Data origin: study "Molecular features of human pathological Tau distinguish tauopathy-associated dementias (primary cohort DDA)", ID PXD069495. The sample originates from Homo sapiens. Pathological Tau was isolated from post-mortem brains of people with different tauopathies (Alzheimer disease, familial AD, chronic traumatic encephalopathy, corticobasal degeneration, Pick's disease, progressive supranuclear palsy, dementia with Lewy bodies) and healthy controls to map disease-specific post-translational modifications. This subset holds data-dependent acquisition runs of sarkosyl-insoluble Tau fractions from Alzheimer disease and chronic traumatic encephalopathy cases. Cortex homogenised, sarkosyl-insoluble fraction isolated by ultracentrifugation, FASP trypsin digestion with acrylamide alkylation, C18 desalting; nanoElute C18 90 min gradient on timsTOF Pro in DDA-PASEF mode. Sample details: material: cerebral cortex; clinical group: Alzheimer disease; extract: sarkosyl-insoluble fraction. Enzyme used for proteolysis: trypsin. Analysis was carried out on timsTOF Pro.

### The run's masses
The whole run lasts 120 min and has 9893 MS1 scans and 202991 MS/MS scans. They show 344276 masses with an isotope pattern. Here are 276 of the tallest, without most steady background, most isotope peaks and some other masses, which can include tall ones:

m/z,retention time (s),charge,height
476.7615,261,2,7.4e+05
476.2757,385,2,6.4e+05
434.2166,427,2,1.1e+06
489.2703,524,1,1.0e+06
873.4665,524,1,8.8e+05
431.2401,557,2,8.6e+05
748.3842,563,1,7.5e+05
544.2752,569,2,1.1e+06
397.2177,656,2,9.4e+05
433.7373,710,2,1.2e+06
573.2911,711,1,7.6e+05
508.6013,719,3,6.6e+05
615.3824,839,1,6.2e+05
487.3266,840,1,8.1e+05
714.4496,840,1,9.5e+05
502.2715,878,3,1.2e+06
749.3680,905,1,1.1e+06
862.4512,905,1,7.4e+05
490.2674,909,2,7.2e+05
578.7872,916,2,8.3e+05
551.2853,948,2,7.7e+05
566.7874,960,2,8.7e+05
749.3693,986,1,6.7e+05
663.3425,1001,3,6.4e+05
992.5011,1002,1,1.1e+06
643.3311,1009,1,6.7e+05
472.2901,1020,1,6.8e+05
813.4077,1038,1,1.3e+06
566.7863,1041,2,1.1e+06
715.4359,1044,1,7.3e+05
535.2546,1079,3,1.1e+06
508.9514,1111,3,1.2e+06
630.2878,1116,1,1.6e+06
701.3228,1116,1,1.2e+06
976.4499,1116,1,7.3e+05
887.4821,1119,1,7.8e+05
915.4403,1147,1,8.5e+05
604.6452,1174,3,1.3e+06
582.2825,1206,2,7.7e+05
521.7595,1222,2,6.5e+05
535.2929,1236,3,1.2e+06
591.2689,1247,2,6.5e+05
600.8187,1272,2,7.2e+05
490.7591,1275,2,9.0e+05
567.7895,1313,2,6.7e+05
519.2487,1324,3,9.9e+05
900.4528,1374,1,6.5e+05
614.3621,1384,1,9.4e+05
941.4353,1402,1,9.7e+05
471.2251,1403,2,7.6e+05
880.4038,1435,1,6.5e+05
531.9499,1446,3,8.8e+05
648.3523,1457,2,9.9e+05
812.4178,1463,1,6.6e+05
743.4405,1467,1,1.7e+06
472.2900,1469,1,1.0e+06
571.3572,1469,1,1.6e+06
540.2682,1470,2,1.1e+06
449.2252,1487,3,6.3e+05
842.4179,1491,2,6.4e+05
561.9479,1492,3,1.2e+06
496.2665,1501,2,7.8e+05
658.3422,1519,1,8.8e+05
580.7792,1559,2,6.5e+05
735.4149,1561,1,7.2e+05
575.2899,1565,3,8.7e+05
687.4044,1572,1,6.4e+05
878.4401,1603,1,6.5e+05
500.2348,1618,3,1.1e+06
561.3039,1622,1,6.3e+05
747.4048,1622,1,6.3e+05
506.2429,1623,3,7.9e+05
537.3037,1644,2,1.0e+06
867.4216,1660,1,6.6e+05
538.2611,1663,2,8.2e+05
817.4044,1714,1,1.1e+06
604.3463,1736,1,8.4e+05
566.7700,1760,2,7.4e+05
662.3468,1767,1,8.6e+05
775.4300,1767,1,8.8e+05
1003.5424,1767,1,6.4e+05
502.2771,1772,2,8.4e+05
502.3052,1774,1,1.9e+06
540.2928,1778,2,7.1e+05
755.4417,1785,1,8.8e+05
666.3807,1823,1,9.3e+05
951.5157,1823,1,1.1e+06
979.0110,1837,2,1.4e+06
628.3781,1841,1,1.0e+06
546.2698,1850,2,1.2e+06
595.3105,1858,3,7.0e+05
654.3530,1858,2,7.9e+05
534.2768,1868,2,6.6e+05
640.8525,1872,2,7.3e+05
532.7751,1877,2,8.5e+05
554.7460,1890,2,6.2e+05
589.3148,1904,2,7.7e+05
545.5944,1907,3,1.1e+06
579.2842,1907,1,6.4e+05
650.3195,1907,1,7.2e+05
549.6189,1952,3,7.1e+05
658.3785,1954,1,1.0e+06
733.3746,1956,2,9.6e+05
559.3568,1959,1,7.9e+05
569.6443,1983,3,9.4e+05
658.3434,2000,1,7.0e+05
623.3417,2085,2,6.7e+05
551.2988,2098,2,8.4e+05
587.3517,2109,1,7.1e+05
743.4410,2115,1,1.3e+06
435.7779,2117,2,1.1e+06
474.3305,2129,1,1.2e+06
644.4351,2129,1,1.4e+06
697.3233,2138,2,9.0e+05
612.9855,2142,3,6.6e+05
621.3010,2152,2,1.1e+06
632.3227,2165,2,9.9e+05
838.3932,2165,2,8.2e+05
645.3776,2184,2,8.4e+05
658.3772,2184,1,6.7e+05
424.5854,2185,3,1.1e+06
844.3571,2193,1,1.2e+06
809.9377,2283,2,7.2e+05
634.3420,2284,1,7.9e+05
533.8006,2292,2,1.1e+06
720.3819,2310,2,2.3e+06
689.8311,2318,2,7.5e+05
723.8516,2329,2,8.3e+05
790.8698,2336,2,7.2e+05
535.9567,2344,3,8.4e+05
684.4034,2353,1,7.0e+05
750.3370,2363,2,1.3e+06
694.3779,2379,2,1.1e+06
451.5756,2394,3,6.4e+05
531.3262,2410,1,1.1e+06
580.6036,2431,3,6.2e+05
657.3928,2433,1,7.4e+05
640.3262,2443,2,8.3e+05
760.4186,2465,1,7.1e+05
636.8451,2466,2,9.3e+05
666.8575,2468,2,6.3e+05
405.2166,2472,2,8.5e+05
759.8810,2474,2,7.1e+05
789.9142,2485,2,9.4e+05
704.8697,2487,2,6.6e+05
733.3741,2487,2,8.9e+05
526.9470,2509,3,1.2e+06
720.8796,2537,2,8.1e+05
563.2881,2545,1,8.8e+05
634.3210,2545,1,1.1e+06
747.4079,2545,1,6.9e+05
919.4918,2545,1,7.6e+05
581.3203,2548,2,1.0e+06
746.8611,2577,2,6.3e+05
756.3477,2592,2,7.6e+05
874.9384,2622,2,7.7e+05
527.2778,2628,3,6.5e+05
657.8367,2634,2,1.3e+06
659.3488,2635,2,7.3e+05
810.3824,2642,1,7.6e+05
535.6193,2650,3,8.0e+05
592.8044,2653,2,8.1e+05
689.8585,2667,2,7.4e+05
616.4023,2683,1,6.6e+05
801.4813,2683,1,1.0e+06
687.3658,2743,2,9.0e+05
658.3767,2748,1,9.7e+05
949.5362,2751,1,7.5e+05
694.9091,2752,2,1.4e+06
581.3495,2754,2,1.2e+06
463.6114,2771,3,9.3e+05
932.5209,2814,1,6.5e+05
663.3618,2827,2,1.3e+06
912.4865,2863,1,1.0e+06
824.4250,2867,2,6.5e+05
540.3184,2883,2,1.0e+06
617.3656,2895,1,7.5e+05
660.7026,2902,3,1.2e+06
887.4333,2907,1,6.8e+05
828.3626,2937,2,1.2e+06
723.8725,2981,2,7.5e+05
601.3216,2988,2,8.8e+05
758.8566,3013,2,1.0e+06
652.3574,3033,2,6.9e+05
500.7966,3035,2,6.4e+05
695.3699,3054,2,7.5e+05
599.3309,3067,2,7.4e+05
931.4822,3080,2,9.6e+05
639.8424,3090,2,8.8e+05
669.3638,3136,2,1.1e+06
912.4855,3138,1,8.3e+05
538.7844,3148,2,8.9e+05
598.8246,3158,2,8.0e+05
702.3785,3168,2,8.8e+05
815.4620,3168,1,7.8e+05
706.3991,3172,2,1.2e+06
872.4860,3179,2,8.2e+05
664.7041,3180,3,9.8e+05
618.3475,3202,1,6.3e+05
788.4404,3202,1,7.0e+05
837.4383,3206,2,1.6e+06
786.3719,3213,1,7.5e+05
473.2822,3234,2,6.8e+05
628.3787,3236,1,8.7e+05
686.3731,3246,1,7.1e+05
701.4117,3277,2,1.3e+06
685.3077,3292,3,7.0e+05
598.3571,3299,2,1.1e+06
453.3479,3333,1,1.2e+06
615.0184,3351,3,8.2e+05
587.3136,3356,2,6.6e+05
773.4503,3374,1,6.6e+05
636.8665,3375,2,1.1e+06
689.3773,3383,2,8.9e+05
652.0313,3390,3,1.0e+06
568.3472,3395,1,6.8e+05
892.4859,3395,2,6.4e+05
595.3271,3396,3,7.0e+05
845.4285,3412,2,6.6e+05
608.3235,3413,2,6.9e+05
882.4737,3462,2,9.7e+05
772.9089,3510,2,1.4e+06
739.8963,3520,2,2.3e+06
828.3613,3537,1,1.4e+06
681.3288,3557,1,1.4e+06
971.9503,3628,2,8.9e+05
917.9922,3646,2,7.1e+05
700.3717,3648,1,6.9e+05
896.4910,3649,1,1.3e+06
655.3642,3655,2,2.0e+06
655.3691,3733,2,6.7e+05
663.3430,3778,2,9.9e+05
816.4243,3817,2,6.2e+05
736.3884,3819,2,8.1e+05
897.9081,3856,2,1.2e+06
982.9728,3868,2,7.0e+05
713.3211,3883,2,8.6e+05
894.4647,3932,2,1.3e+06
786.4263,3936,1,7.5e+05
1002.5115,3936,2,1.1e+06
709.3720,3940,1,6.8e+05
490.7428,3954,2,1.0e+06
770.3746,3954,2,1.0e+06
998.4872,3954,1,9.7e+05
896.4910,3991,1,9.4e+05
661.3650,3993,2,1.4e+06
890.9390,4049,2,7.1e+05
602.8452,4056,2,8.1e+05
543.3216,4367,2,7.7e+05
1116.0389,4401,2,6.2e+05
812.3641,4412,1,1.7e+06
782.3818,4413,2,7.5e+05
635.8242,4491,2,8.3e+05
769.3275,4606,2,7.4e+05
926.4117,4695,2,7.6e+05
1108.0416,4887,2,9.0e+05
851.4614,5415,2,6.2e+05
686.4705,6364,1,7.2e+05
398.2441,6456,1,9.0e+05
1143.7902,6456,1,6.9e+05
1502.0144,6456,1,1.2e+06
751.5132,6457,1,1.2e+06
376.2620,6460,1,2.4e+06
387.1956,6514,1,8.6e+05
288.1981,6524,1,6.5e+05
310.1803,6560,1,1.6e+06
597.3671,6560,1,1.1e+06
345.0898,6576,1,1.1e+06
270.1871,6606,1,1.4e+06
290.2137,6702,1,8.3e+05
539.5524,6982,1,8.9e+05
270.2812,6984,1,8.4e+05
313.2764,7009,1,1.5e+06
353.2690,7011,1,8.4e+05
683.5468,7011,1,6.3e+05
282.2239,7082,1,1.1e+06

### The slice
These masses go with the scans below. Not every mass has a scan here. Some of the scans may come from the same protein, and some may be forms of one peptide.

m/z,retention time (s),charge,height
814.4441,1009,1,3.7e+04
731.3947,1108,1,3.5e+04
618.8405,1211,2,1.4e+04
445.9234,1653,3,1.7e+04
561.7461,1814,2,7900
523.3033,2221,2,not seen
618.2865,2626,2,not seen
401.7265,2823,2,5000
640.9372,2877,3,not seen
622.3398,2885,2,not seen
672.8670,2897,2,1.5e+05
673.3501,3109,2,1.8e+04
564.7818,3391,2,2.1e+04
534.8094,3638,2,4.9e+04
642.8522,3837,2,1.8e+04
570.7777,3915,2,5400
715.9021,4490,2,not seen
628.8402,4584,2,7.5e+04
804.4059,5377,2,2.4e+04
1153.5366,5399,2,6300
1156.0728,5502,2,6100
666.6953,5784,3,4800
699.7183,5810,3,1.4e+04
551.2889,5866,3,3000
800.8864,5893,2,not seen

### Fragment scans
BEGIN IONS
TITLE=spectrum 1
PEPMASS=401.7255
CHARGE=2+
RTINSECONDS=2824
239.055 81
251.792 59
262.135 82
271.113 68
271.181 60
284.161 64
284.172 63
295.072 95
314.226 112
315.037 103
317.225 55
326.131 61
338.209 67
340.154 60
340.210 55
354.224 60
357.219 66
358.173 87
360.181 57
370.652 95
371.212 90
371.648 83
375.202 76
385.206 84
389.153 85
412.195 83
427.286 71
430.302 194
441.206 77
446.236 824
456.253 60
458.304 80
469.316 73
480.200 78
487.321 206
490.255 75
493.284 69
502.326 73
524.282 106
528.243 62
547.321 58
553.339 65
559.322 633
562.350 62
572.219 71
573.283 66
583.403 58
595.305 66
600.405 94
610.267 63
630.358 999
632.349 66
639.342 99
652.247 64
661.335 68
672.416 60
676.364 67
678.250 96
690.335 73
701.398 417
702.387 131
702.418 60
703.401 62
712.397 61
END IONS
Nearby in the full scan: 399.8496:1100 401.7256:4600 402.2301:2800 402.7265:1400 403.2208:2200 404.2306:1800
Assigned peaks: 357.219 (b4) | 358.173 (y3-17) | 375.202 (y3) | 446.236 (y4) | 559.322 (y5) | 630.358 (y6) | 701.398 (y7)
Call: TAALAAER
Probability correct: 99%
Close rivals: none found

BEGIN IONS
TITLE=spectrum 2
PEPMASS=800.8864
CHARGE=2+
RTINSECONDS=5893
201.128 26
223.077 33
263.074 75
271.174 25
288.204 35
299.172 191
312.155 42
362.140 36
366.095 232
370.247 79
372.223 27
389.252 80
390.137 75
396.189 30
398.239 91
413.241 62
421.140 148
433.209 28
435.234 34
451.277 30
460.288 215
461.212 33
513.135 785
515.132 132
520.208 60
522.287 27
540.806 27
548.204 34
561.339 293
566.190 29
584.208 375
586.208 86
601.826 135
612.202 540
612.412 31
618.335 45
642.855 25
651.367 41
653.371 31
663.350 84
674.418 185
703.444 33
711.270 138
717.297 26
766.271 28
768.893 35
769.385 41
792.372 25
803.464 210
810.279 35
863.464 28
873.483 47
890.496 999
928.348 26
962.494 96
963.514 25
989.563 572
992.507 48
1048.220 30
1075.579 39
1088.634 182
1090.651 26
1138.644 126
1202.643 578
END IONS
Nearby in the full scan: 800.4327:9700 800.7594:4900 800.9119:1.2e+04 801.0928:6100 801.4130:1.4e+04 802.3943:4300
Assigned peaks: 223.077 (a2) | 271.174 (y2-17) | 288.204 (y2) | 362.140 (int. VDM[Oxidation]) | 366.095 (b3) | 372.223 (y3-17) | 389.252 (y3) | 433.209 (int. M[Oxidation]VVS) | 460.288 (y4) | 513.135 (b4) | 548.204 (b5-64) | 561.339 (y5) | 584.208 (a5) | 612.202 (b5) | 618.335 (y11^2) | 674.418 (y6) | 711.270 (b6) | 792.372 (parent-17^2) | 803.464 (y7) | 890.496 (y8) | 989.563 (y9) | 1088.634 (y10)
Call: C[Trioxidation]VDM[Oxidation]VVSELTATIR
Probability correct: 80%
Close rivals: none of these [20%]

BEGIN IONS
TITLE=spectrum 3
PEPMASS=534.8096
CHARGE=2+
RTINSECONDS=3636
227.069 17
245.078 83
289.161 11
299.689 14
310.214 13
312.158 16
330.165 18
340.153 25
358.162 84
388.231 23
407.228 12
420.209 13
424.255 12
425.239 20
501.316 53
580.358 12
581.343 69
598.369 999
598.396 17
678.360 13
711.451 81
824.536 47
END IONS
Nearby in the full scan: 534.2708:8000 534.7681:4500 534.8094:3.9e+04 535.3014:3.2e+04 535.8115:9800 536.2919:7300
Assigned peaks: 227.069 (b2-18) | 245.078 (b2) | 289.161 (y2) | 299.689 (y5^2) | 310.214 (int. PLV) | 330.165 (a3) | 340.153 (b3-18) | 358.162 (b3) | 388.231 (y3) | 424.255 (int. PLVN) | 501.316 (y4) | 581.343 (y5-17) | 598.369 (y5) | 711.451 (y6) | 824.536 (y7)
Call: EDLIPLVNR
Probability correct: 99%
Close rivals: none found

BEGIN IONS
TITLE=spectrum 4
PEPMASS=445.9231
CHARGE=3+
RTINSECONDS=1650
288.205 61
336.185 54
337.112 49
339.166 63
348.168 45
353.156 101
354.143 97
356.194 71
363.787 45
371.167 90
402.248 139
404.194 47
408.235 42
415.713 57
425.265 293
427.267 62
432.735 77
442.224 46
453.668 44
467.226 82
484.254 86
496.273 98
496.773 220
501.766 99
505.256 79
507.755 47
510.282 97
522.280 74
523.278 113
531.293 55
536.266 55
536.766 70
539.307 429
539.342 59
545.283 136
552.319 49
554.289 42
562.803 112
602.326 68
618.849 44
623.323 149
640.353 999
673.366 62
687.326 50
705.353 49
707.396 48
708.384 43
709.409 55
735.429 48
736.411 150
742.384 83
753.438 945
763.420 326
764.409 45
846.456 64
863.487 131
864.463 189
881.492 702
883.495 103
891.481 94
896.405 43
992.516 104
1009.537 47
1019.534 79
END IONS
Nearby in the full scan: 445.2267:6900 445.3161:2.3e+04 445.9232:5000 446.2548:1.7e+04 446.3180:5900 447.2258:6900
Assigned peaks: 288.205 (y2) | 353.156 (int. TNH) | 356.194 (int. LNQ) | 371.167 (int. NQQ) | 408.235 (y3-17) | 425.265 (y3) | 432.735 (y7-17^2) | 484.254 (int. LNQQ) | 496.273 (y8-18^2) | 496.773 (y8-17^2) | 522.280 (y4-17) | 539.307 (y4) | 618.849 (y10^2) | 623.323 (y5-17) | 640.353 (y5) | 735.429 (y6-18) | 736.411 (y6-17) | 753.438 (y6) | 863.487 (y7-18) | 864.463 (y7-17) | 881.492 (y7) | 992.516 (y8-17) | 1009.537 (y8)
Call: VLNQQLTNHIR
Probability correct: 99%
Close rivals: none found

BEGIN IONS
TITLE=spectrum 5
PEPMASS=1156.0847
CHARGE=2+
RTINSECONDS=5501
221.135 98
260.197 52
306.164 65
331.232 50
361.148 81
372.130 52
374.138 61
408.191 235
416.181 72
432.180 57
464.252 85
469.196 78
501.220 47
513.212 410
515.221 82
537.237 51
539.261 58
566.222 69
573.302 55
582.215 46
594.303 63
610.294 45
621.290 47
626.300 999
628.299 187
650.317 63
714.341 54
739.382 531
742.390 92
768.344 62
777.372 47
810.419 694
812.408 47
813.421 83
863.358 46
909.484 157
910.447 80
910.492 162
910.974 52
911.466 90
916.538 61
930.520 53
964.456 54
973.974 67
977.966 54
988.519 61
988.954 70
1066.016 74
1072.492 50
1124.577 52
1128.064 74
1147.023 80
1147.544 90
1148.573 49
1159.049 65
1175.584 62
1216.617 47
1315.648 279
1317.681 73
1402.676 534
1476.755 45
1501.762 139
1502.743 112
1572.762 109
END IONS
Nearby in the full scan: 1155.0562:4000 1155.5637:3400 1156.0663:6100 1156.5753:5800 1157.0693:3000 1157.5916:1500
Assigned peaks: 260.197 (y2) | 331.232 (y3) | 372.130 (a3) | 513.212 (b4) | 626.300 (b5) | 739.382 (b6) | 810.419 (b7) | 909.484 (b8) | 910.492 (b8 isotope) | 1147.544 (y11) | 1315.648 (y13) | 1402.676 (y14) | 1501.762 (y15)
Call: [Glu->pyro-Glu]-ENC[Propionamide]LILAVSPANSDLANSDALK
Probability correct: 40%
Close rivals: none of these [60%]

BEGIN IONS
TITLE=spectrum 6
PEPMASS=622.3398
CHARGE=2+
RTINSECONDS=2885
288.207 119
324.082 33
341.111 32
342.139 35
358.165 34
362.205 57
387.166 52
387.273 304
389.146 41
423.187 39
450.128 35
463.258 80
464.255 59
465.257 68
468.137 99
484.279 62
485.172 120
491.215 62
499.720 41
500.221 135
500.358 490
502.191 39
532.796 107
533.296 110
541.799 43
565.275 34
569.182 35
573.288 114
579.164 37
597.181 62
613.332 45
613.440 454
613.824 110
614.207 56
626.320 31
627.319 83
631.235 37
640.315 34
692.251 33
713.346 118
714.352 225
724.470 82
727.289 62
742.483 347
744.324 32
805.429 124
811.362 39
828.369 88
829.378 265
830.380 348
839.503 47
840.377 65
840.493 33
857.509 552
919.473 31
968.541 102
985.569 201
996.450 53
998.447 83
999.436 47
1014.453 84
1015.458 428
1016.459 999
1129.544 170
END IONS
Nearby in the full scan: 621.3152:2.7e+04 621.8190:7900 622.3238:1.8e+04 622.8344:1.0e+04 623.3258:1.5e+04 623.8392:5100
Assigned peaks: 288.207 (y2) | 358.165 (int. DEI) | 387.166 (b4) | 387.273 (y3) | 484.279 (y8-18^2) | 485.172 (b5-17) | 500.358 (y4) | 502.191 (b5) | 541.799 (y9-17^2) | 613.332 (parent-18^2) | 613.440 (y5) | 613.824 (parent-17^2) | 614.207 (b6-17) | 631.235 (b6) | 724.470 (y6-18) | 727.289 (b7-17) | 742.483 (y6) | 744.324 (b7) | 839.503 (y7-18) | 840.377 (b8-17) | 840.493 (y7-17) | 857.509 (y7) | 968.541 (y8-17) | 985.569 (y8)
Call: SGNQDEILVIR
Probability correct: 99%
Close rivals: none found

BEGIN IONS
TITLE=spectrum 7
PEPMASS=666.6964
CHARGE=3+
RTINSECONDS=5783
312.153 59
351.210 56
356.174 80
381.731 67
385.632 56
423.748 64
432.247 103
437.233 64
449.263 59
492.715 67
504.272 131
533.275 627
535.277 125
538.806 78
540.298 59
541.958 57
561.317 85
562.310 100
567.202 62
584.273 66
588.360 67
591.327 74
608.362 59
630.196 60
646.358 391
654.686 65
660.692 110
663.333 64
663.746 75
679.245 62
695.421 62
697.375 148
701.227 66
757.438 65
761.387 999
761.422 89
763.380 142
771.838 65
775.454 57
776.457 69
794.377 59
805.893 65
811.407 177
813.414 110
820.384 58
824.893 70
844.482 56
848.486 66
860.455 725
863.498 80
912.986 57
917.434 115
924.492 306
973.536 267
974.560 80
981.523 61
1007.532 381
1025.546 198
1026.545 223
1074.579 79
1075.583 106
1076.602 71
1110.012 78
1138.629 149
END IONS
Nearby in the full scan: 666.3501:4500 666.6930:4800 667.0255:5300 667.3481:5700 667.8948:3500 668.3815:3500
Assigned peaks: 504.272 (b9-18^2) | 533.275 (y5) | 561.317 (int. PHVLN) | 584.273 (b5) | 646.358 (y6) | 660.692 (parent-18^3) | 697.375 (b6) | 757.438 (y14^2) | 761.387 (y7) | 794.377 (b7-17) | 811.407 (b7) | 860.455 (y8) | 924.492 (b8) | 973.536 (y9) | 1007.532 (b9-18) | 1025.546 (b9) | 1026.545 (b9 isotope) | 1074.579 (y10) | 1075.583 (y10 isotope) | 1138.629 (b10)
Call: YSPHVLNLTLVDLPGMTK
Probability correct: 99%
Close rivals: none found

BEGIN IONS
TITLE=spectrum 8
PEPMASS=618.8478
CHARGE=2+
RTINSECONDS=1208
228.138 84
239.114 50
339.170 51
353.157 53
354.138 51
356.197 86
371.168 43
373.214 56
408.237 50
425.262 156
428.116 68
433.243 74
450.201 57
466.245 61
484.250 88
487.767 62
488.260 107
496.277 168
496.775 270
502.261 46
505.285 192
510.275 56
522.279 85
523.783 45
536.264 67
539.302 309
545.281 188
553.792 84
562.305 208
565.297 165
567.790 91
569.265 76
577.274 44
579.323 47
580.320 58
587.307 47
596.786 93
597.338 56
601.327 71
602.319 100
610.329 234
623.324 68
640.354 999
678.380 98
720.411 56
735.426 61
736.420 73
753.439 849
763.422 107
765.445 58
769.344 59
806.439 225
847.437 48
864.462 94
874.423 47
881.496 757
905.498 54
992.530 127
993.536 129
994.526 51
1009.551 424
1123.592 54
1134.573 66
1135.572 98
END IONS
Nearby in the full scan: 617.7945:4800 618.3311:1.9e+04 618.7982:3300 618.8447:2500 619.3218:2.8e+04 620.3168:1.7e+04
Compared with scan 4, the neutral mass is about 99.07 Da lighter. Recurring here: that scan's y3, y4, y5, y6, y7 and y8.
Assigned peaks: 228.138 (b2) | 339.170 (b3-17) | 353.157 (int. TNH) | 356.197 (b3) | 371.168 (int. NQQ) | 408.237 (y3-17) | 425.262 (y3) | 466.245 (b4-18) | 484.250 (b4) | 496.277 (y8-18^2) | 496.775 (y8-17^2) | 505.285 (y8^2) | 522.279 (y4-17) | 539.302 (y4) | 553.792 (y9-17^2) | 562.305 (y9^2) | 579.323 (b5-18) | 580.320 (b5-17) | 597.338 (b5) | 610.329 (parent-17^2) | 623.324 (y5-17) | 640.354 (y5) | 735.426 (y6-18) | 736.420 (y6-17) | 753.439 (y6) | 864.462 (y7-17) | 881.496 (y7) | 992.530 (y8-17) | 993.536 (y8-17 isotope) | 1009.551 (y8) | 1123.592 (y9)
Call: LNQQLTNHIR
Probability correct: 99%
Close rivals: none found

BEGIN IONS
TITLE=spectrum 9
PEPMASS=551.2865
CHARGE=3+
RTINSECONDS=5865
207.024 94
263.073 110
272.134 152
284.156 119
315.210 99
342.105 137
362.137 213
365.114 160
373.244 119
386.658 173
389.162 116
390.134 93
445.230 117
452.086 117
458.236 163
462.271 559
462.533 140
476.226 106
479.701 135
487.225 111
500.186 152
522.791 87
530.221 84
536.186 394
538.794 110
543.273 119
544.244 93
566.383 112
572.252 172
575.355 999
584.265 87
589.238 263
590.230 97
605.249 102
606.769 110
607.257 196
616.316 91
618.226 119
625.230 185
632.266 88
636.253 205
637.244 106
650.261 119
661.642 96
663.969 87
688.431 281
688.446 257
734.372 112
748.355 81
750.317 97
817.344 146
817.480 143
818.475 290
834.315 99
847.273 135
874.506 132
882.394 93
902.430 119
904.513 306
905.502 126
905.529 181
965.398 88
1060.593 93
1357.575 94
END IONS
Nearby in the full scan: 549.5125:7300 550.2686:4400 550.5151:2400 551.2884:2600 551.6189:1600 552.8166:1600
Assigned peaks: 362.137 (int. VDM[Oxidation]) | 462.271 (y4) | 536.186 (b4) | 575.355 (y5) | 688.431 (y6) | 817.480 (y7) | 904.513 (y8)
Call: C[Propionamide]VDM[Oxidation]VISELISTVR
Probability correct: 90%
Close rivals: none found

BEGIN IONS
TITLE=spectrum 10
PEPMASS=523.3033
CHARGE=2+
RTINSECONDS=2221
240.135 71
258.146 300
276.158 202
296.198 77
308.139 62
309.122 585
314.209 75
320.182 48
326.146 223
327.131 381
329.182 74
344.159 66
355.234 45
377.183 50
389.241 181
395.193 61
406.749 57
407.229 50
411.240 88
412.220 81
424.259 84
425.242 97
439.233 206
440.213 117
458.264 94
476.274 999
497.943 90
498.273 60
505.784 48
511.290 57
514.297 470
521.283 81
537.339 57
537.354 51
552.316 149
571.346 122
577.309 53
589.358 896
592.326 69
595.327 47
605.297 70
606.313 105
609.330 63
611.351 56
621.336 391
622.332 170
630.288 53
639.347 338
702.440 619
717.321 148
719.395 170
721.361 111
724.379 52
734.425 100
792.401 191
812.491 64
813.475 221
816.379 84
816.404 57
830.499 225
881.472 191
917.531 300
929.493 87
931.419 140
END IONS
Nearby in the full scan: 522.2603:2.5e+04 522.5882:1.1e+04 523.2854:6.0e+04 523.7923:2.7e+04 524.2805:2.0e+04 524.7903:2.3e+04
Assigned peaks: 258.146 (y2-18) | 276.158 (y2) | 296.198 (int. LLS-18) | 314.209 (int. LLS) | 326.146 (b3-18) | 327.131 (b3-17) | 329.182 (int. SQL) | 344.159 (b3) | 355.234 (int. QLL) | 389.241 (y3) | 406.749 (y7-18^2) | 439.233 (b4-18) | 440.213 (b4-17) | 458.264 (y4-18) | 476.274 (y4) | 514.297 (parent-18^2) | 552.316 (b5-18) | 571.346 (y5-18) | 589.358 (y5) | 639.347 (b6-18) | 702.440 (y6) | 812.491 (y7-18) | 813.475 (y7-17) | 830.499 (y7) | 881.472 (b8-18) | 917.531 (y8)
Call: QSQLLSLEK
Probability correct: 50%
Close rivals: QSQLLSIEK [50%]

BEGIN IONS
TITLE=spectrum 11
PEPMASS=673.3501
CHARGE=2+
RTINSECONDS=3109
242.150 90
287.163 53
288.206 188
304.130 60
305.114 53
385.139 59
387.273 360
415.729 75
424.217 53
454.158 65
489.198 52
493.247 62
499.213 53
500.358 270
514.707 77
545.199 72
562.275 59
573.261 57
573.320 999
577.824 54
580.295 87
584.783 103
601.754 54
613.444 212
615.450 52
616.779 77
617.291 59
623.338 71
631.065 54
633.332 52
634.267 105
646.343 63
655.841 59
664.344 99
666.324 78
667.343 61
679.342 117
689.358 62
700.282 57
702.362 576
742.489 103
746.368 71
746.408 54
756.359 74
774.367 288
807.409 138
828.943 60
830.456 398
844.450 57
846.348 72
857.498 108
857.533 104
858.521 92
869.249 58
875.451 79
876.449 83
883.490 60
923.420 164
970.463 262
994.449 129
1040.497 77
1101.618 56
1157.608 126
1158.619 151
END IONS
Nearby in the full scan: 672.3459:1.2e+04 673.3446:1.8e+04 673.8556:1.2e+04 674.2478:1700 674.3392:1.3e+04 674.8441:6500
Compared with scan 6, this peptide measures about 102.02 Da heavier. The peaks in common include that scan's y2, y3, y4, y5, y6 and y7. Shifted by that mass: scan 6's b4 to 489.198 (b5 here), b7 to 846.348 (b8 here).
Assigned peaks: 288.206 (y2) | 387.273 (y3) | 489.198 (b5) | 500.358 (y4) | 613.444 (y5) | 664.344 (parent-18^2) | 742.489 (y6) | 846.348 (b8) | 857.498 (y7) | 1040.497 (b10-18) | 1157.608 (y10) | 1158.619 (y10 isotope)
Call: TSGN[Deamidated]QDEILVIR
Probability correct: 75%
Close rivals: TSGNQ[Deamidated]DEILVIR [20%]

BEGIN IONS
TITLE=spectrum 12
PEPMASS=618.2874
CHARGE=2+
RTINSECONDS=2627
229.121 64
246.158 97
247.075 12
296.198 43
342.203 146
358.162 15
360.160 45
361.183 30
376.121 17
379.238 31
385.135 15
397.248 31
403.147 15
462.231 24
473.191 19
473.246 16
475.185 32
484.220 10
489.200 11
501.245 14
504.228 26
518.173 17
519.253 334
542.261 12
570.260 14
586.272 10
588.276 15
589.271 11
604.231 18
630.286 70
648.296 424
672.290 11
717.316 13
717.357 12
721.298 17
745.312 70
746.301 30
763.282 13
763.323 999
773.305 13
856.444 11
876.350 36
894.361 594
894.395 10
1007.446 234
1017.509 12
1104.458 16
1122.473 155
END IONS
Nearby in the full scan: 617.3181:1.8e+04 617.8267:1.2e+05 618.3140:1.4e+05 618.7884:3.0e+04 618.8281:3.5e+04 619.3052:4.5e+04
Assigned peaks: 229.121 (b2) | 246.158 (y2) | 247.075 (int. MD) | 342.203 (b3) | 360.160 (int. DLM) | 361.183 (y3) | 376.121 (int. MDE) | 403.147 (int. DEGT) | 462.231 (y4) | 473.246 (b4) | 475.185 (int. DLMD) | 489.200 (int. LMDE) | 501.245 (y5-18) | 504.228 (y9^2) | 519.253 (y5) | 570.260 (b5-18) | 588.276 (b5) | 630.286 (y6-18) | 648.296 (y6) | 717.316 (b6) | 745.312 (y7-18) | 746.301 (y7-17) | 763.323 (y7) | 876.350 (y8-18) | 894.361 (y8) | 1007.446 (y9) | 1104.458 (y10-18) | 1122.473 (y10)
Call: LDLMDEGTDAR
Probability correct: 99%
Close rivals: none found

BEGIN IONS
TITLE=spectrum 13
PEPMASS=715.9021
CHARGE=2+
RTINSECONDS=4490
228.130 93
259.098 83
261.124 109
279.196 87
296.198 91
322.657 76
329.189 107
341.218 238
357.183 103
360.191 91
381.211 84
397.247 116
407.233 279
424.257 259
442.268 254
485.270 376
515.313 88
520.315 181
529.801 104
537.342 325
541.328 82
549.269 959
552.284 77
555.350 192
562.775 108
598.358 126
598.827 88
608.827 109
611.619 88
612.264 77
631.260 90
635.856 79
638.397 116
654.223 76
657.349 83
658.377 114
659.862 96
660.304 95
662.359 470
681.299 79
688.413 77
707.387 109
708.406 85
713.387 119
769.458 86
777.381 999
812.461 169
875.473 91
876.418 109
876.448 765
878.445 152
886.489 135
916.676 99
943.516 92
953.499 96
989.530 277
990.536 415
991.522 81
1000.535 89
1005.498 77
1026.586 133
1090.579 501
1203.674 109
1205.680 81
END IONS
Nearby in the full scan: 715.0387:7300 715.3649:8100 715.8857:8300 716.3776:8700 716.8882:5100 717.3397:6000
Assigned peaks: 341.218 (b3) | 424.257 (b4-18) | 442.268 (b4) | 537.342 (b5-18) | 549.269 (y5) | 555.350 (b5) | 662.359 (y6) | 707.387 (parent-17^2) | 777.381 (y7) | 876.448 (y8) | 989.530 (y9) | 1090.579 (y10) | 1203.674 (y11)
Call: LNLTLVDLP[Oxidation]GMTK
Probability correct: 70%
Close rivals: LNLTLVDLPGM[Oxidation]TK [30%]

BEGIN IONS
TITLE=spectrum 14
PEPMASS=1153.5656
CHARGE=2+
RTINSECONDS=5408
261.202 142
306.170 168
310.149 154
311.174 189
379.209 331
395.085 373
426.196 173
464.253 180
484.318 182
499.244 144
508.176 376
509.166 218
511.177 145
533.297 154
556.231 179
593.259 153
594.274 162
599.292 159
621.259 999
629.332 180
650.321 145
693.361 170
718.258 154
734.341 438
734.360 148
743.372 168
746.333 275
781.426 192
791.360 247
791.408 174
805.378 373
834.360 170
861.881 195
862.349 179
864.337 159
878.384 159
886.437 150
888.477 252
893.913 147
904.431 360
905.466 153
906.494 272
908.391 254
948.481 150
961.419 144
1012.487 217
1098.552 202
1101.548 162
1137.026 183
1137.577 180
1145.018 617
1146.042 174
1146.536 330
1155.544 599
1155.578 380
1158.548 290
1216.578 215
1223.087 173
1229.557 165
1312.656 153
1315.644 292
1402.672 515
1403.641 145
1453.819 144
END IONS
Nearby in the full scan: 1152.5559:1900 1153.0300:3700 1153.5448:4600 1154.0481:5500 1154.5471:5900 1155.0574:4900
Assigned peaks: 395.085 (b3) | 508.176 (b4) | 533.297 (y5) | 593.259 (a5) | 621.259 (b5) | 629.332 (y6-18) | 734.341 (b6) | 805.378 (b7) | 886.437 (b8-18) | 904.431 (b8) | 1315.644 (y13) | 1402.672 (y14)
Call: ENC[Trioxidation]LILAVSPANSDLANSDALK
Probability correct: 35%
Close rivals: none of these [65%]

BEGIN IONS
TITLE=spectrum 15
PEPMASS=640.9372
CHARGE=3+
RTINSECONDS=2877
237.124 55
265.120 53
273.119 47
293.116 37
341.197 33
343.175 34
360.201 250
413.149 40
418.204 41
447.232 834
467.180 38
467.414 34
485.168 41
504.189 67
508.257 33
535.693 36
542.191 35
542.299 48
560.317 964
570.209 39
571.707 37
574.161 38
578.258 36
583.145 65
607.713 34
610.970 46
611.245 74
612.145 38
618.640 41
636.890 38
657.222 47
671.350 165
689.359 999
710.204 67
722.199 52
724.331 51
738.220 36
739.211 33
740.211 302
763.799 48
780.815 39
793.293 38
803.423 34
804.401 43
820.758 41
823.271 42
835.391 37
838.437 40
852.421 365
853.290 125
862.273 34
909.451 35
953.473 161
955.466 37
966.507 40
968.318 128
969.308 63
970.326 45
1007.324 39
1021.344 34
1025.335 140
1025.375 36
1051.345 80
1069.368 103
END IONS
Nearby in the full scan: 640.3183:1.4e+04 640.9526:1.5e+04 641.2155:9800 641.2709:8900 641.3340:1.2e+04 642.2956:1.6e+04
Assigned peaks: 237.124 (int. TY-28) | 265.120 (int. TY) | 273.119 (int. SGGA) | 293.116 (int. YE) | 343.175 (y4-17) | 360.201 (y4) | 418.204 (y8-17^2) | 447.232 (y5) | 560.317 (y6) | 612.145 (b6) | 671.350 (y7-18) | 689.359 (y7) | 722.199 (b7-18) | 740.211 (b7) | 835.391 (y8-17) | 852.421 (y8) | 853.290 (b8) | 953.473 (y9) | 968.318 (b9) | 1069.368 (b10)
Call: IEGSGDQIDTYELSGGAR with an iron(III) ion in place of three protons (+52.911 Da) (unlocalised)
Probability correct: 90%
Close rivals: none found

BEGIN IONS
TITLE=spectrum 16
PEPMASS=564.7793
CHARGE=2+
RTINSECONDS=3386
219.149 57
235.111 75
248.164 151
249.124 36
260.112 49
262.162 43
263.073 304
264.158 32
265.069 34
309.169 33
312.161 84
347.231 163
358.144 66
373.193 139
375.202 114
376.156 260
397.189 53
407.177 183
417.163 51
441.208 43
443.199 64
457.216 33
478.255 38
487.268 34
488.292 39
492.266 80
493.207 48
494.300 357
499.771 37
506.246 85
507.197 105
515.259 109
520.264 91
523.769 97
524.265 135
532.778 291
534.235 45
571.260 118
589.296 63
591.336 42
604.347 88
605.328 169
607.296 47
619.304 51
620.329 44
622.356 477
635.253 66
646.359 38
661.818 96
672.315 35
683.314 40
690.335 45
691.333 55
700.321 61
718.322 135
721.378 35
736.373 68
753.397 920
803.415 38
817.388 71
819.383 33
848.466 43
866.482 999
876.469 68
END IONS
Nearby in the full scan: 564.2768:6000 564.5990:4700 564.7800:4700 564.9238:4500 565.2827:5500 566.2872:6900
Assigned peaks: 248.164 (y2) | 263.073 (b2) | 347.231 (y3) | 358.144 (b3-18) | 373.193 (int. LMQ) | 375.202 (int. QFV) | 376.156 (b3) | 407.177 (int. MQF) | 443.199 (b4-64) | 494.300 (y4) | 506.246 (int. MQFV) | 507.197 (b4) | 520.264 (int. LMQF) | 532.778 (parent-64^2) | 571.260 (b5-64) | 604.347 (y5-18) | 605.328 (y5-17) | 622.356 (y5) | 635.253 (b5) | 718.322 (b6-64) | 736.373 (y6-17) | 753.397 (y6) | 848.466 (y7-18) | 866.482 (y7)
Call: DM[Oxidation]LMQFVTK
Probability correct: 99%
Close rivals: none found

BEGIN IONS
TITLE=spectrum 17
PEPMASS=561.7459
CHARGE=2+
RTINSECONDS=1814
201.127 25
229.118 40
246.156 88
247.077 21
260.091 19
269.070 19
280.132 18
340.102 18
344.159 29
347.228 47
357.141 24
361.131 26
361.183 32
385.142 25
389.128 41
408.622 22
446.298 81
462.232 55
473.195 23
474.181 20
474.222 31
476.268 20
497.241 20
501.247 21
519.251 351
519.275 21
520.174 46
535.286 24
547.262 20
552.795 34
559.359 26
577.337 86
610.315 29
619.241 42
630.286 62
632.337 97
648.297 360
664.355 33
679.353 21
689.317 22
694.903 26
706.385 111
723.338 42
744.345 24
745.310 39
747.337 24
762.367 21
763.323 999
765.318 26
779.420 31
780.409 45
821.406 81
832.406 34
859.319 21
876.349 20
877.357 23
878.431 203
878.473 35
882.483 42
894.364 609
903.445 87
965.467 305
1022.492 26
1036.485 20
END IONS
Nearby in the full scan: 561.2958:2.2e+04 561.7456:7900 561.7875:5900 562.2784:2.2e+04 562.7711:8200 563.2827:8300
Relative to scan 12, this peptide measures about 113.08 Da lighter. The peaks in common include scan 12's y2, y3, y4, y5, y6, y7 and y8. Moved by the same mass: that scan's b3 to 229.118 (b2 here).
Assigned peaks: 201.127 (a2) | 229.118 (b2) | 246.156 (y2) | 247.077 (int. MD) | 344.159 (y3-17) | 361.183 (y3) | 462.232 (y4) | 501.247 (y5-18) | 519.251 (y5) | 630.286 (y6-18) | 648.297 (y6) | 745.310 (y7-18) | 763.323 (y7) | 859.319 (b8-18) | 876.349 (y8-18) | 894.364 (y8)
Call: DLMDEGTDAR
Probability correct: 99%
Close rivals: none found

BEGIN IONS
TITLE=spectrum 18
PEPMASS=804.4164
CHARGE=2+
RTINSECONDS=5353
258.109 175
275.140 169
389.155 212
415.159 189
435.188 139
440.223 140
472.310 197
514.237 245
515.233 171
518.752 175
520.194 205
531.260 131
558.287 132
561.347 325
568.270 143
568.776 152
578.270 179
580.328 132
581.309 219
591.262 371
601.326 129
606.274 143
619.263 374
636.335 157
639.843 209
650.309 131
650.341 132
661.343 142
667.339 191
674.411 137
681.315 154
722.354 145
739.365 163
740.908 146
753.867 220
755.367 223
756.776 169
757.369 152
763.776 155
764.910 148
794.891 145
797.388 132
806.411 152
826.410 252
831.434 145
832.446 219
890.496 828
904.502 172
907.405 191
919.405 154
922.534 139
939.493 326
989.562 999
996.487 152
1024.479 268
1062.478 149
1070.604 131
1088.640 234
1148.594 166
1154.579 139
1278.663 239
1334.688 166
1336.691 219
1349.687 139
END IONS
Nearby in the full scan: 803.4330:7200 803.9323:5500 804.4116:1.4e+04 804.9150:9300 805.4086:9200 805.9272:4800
Assigned peaks: 389.155 (b3) | 520.194 (b4) | 561.347 (y5) | 591.262 (a5) | 601.326 (y11-18^2) | 619.263 (b5) | 674.411 (y6) | 890.496 (y8) | 989.562 (y9) | 1070.604 (y10-18) | 1088.640 (y10) | 1334.688 (y12)
Call: C[Propionamide]VDMVVSELTATIR
Probability correct: 90%
Close rivals: none found

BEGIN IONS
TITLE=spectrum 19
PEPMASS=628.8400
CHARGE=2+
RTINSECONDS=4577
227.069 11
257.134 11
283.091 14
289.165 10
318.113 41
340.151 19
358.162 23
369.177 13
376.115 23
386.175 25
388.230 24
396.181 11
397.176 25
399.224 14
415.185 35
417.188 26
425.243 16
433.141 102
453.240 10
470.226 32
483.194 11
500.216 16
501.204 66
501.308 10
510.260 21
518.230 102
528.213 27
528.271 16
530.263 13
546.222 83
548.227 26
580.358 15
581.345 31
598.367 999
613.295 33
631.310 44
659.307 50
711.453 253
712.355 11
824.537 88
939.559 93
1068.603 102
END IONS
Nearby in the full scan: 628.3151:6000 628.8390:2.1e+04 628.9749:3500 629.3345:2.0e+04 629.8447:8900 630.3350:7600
Compared with scan 3, this peptide measures about 188.06 Da heavier. Recurring here: that scan's y2, y3, y4, y5, y6 and y7. Shifted by that mass: scan 3's b2 to 433.141 (b4 here), b3 to 546.222 (b5 here).
Assigned peaks: 289.165 (y2) | 318.113 (b3) | 340.151 (int. EDL-18) | 358.162 (int. EDL) | 376.115 (int. MED) | 388.230 (y3) | 433.141 (b4) | 501.308 (y4) | 518.230 (a5) | 528.213 (b5-18) | 546.222 (b5) | 581.345 (y5-17) | 598.367 (y5) | 631.310 (a6) | 659.307 (b6) | 711.453 (y6) | 824.537 (y7) | 939.559 (y8) | 1068.603 (y9)
Call: GMEDLIPLVNR
Probability correct: 99%
Close rivals: none found

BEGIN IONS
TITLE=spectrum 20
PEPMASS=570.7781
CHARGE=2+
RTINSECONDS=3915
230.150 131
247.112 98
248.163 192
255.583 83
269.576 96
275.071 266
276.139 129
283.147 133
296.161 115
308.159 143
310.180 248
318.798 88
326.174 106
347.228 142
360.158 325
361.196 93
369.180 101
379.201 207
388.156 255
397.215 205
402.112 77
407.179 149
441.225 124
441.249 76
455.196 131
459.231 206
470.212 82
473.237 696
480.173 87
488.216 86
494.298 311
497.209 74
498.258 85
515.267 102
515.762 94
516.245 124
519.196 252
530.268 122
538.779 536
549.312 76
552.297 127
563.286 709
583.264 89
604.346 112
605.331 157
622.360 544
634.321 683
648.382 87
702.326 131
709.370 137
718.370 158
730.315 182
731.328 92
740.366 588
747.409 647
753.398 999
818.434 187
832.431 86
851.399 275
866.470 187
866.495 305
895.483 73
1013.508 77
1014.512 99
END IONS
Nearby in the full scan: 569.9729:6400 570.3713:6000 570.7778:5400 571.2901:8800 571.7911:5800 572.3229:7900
Against scan 16, this peptide measures about 12.00 Da heavier. Recurring here: that scan's y2, y3, y4, y5, y6 and y7. Moved by the same mass: that scan's b2 to 275.071, b3 to 388.156, b4 to 519.196.
Assigned peaks: 230.150 (y2-18) | 248.163 (y2) | 275.071 (b2) | 347.228 (y3) | 360.158 (a3) | 388.156 (b3) | 407.179 (int. MQF) | 494.298 (y4) | 519.196 (b4) | 604.346 (y5-18) | 605.331 (y5-17) | 622.360 (y5) | 753.398 (y6) | 866.470 (y7)
Call: [Formyl]-DMLMQFVTK
Probability correct: 85%
Close rivals: none of these [15%]

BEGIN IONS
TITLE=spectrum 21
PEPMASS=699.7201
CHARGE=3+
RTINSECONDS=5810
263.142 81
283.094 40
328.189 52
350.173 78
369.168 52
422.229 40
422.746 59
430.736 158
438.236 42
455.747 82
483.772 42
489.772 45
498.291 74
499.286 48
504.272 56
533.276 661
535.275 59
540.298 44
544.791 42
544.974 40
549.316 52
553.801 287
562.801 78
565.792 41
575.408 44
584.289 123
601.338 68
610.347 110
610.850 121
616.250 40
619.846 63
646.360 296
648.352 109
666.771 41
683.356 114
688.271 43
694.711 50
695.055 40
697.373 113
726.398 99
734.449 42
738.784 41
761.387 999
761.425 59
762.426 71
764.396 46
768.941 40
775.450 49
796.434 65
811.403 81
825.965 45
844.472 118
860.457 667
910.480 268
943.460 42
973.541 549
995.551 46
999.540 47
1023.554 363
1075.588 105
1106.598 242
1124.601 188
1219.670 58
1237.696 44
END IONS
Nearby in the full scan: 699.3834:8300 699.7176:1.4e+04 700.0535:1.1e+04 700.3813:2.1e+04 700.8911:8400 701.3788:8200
Relative to scan 7, the neutral mass is about 99.07 Da heavier. Shared peaks include scan 7's y5, y6, y7, y8 and y9. Shifted by that mass: that scan's b5 to 683.356 (b6 here), b6 to 796.434 (b7 here), b7 to 910.480 (b8 here), b8 to 1023.554 (b9 here), b9 to 1124.601 (b10 here).
Assigned peaks: 263.142 (b2) | 328.189 (int. LVD) | 350.173 (b3) | 430.736 (y8^2) | 455.747 (b8^2) | 533.276 (y5) | 553.801 (b10-18^2) | 562.801 (b10^2) | 584.289 (b5) | 610.347 (b11-18^2) | 610.850 (b11-18^2 isotope) | 646.360 (y6) | 683.356 (b6) | 726.398 (b13^2) | 761.387 (y7) | 796.434 (b7) | 825.965 (y15^2) | 860.457 (y8) | 910.480 (b8) | 973.541 (y9) | 999.540 (y18^2) | 1023.554 (b9) | 1106.598 (b10-18) | 1124.601 (b10) | 1219.670 (b11-18) | 1237.696 (b11)
Call: VYSPHVLNLTLVDLPGMTK
Probability correct: 99%
Close rivals: none found

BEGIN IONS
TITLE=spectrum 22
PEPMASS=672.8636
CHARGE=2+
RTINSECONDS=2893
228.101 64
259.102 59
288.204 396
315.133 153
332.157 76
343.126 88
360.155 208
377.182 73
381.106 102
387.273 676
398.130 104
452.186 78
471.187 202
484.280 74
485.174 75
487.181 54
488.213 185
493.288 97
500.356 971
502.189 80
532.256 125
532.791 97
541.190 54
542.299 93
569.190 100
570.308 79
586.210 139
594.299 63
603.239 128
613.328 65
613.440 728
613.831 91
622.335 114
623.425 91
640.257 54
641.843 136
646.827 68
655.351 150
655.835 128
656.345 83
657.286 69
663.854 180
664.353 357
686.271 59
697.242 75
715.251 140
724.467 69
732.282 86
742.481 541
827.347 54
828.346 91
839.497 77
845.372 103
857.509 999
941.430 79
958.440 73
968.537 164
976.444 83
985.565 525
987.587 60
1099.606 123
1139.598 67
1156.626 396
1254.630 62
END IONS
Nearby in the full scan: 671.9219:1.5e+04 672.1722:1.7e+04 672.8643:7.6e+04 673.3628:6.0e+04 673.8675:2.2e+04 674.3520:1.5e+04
Compared with scan 6, this peptide measures about 101.05 Da heavier. Shared peaks include that scan's y2, y3, y4, y5, y6, y7 and y8. Shifted by that mass: scan 6's b4 to 488.213 (b5 here), b5 to 603.239 (b6 here), b6 to 732.282 (b7 here), b7 to 845.372 (b8 here).
Assigned peaks: 228.101 (b3-18) | 259.102 (int. SGN) | 288.204 (y2) | 332.157 (a4) | 343.126 (b4-17) | 360.155 (b4) | 387.273 (y3) | 471.187 (b5-17) | 484.280 (y8-18^2) | 487.181 (int. NQDE) | 488.213 (b5) | 493.288 (y8^2) | 500.356 (y4) | 570.308 (y10-17^2) | 586.210 (b6-17) | 603.239 (b6) | 613.328 (y11-18^2) | 613.440 (y5) | 613.831 (y11-17^2) | 622.335 (y11^2) | 663.854 (parent-18^2) | 664.353 (parent-17^2) | 715.251 (b7-17) | 724.467 (y6-18) | 732.282 (b7) | 742.481 (y6) | 827.347 (b8-18) | 828.346 (b8-17) | 839.497 (y7-18) | 845.372 (b8) | 857.509 (y7) | 941.430 (b9-17) | 958.440 (b9) | 968.537 (y8-17) | 985.565 (y8) | 1099.606 (y9) | 1139.598 (y10-17) | 1156.626 (y10)
Call: TSGNQDEILVIR
Probability correct: 99%
Close rivals: none found

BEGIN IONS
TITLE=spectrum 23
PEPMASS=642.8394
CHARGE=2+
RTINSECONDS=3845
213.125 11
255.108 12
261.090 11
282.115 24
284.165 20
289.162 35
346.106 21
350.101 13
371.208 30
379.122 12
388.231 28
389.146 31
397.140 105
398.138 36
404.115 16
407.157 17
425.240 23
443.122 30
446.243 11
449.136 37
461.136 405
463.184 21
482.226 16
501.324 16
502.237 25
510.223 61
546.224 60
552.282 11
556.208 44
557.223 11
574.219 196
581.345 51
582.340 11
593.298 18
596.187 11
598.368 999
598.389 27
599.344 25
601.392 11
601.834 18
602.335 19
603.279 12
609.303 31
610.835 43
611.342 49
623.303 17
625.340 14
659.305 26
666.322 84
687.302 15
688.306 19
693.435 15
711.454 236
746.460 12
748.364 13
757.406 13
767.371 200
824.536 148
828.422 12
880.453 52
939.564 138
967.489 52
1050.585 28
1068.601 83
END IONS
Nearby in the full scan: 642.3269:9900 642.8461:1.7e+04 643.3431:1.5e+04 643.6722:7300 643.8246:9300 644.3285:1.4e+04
Compared with scan 19, the neutral mass is about 28.00 Da heavier. Recurring here: scan 19's y2, y3, y5, y6, y7, y8 and y9. Moved by the same mass: that scan's b3 to 346.106, b4 to 461.136, b5 to 574.219, b6 to 687.302.
Assigned peaks: 261.090 (int. ME) | 289.162 (y2) | 346.106 (b3) | 371.208 (y3-17) | 388.231 (y3) | 443.122 (b4-18) | 461.136 (b4) | 546.224 (a5) | 556.208 (b5-18) | 574.219 (b5) | 581.345 (y5-17) | 598.368 (y5) | 659.305 (a6) | 687.302 (b6) | 711.454 (y6) | 824.536 (y7) | 939.564 (y8) | 1068.601 (y9)
Call: [Formyl]-GMEDLIPLVNR
Probability correct: 85%
Close rivals: none of these [15%]

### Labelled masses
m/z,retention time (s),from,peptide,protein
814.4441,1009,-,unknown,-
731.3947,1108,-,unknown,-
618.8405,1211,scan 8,LNQQLTNHIR,DNM1 (or a close relative)
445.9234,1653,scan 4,VLNQQLTNHIR,DNM1 (or a close relative)
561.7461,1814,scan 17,DLMDEGTDAR,DNM1 (or a close relative)
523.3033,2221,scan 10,QSQLLSLEK (I or L uncertain),DNM1 (or a close relative)
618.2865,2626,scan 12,LDLMDEGTDAR,DNM1 (or a close relative)
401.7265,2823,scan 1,TAALAAER,DNM1
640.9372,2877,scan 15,"IEGSGDQIDTYELSGGAR, carrying an iron(III) ion in place of three protons (+52.911 Da) at an undetermined site",DNM1
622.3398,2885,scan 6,SGNQDEILVIR,DNM1
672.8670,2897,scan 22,TSGNQDEILVIR,DNM1
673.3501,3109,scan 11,TSGN[Deamidated]QDEILVIR (site uncertain),DNM1
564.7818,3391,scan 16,DM[Oxidation]LMQFVTK,DNM1
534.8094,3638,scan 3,EDLIPLVNR,DNM1
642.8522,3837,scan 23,[Formyl]-GMEDLIPLVNR,DNM1
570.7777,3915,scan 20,[Formyl]-DMLMQFVTK,DNM1
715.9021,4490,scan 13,LNLTLVDLP[Oxidation]GMTK (site uncertain),DNM1
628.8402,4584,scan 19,GMEDLIPLVNR,DNM1
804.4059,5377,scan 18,C[Propionamide]VDMVVSELTATIR,a variant or close relative of DNM1
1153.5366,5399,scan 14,ENC[Trioxidation]LILAVSPANSDLANSDALK (only a guess),"DNM1, if the peptide is right"
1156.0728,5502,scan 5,[Glu->pyro-Glu]-ENC[Propionamide]LILAVSPANSDLANSDALK (only a guess),"DNM1, if the peptide is right"
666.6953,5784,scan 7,YSPHVLNLTLVDLPGMTK,DNM1
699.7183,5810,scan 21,VYSPHVLNLTLVDLPGMTK,DNM1
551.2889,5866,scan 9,C[Propionamide]VDM[Oxidation]VISELISTVR,DNM1
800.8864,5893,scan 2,C[Trioxidation]VDM[Oxidation]VVSELTATIR (uncertain),"a variant or close relative of DNM1, if the peptide is right"

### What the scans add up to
- Scans 1, 3, 4, 6, 7, 8, 9, 10, 11, 12, 13, 15, 16, 17, 18, 19, 20, 21, 22 and 23: 17 peptides of Dynamin-1 (DNM1, Q05193) or of its close relatives. Scans 2, 5 and 14 may belong here too.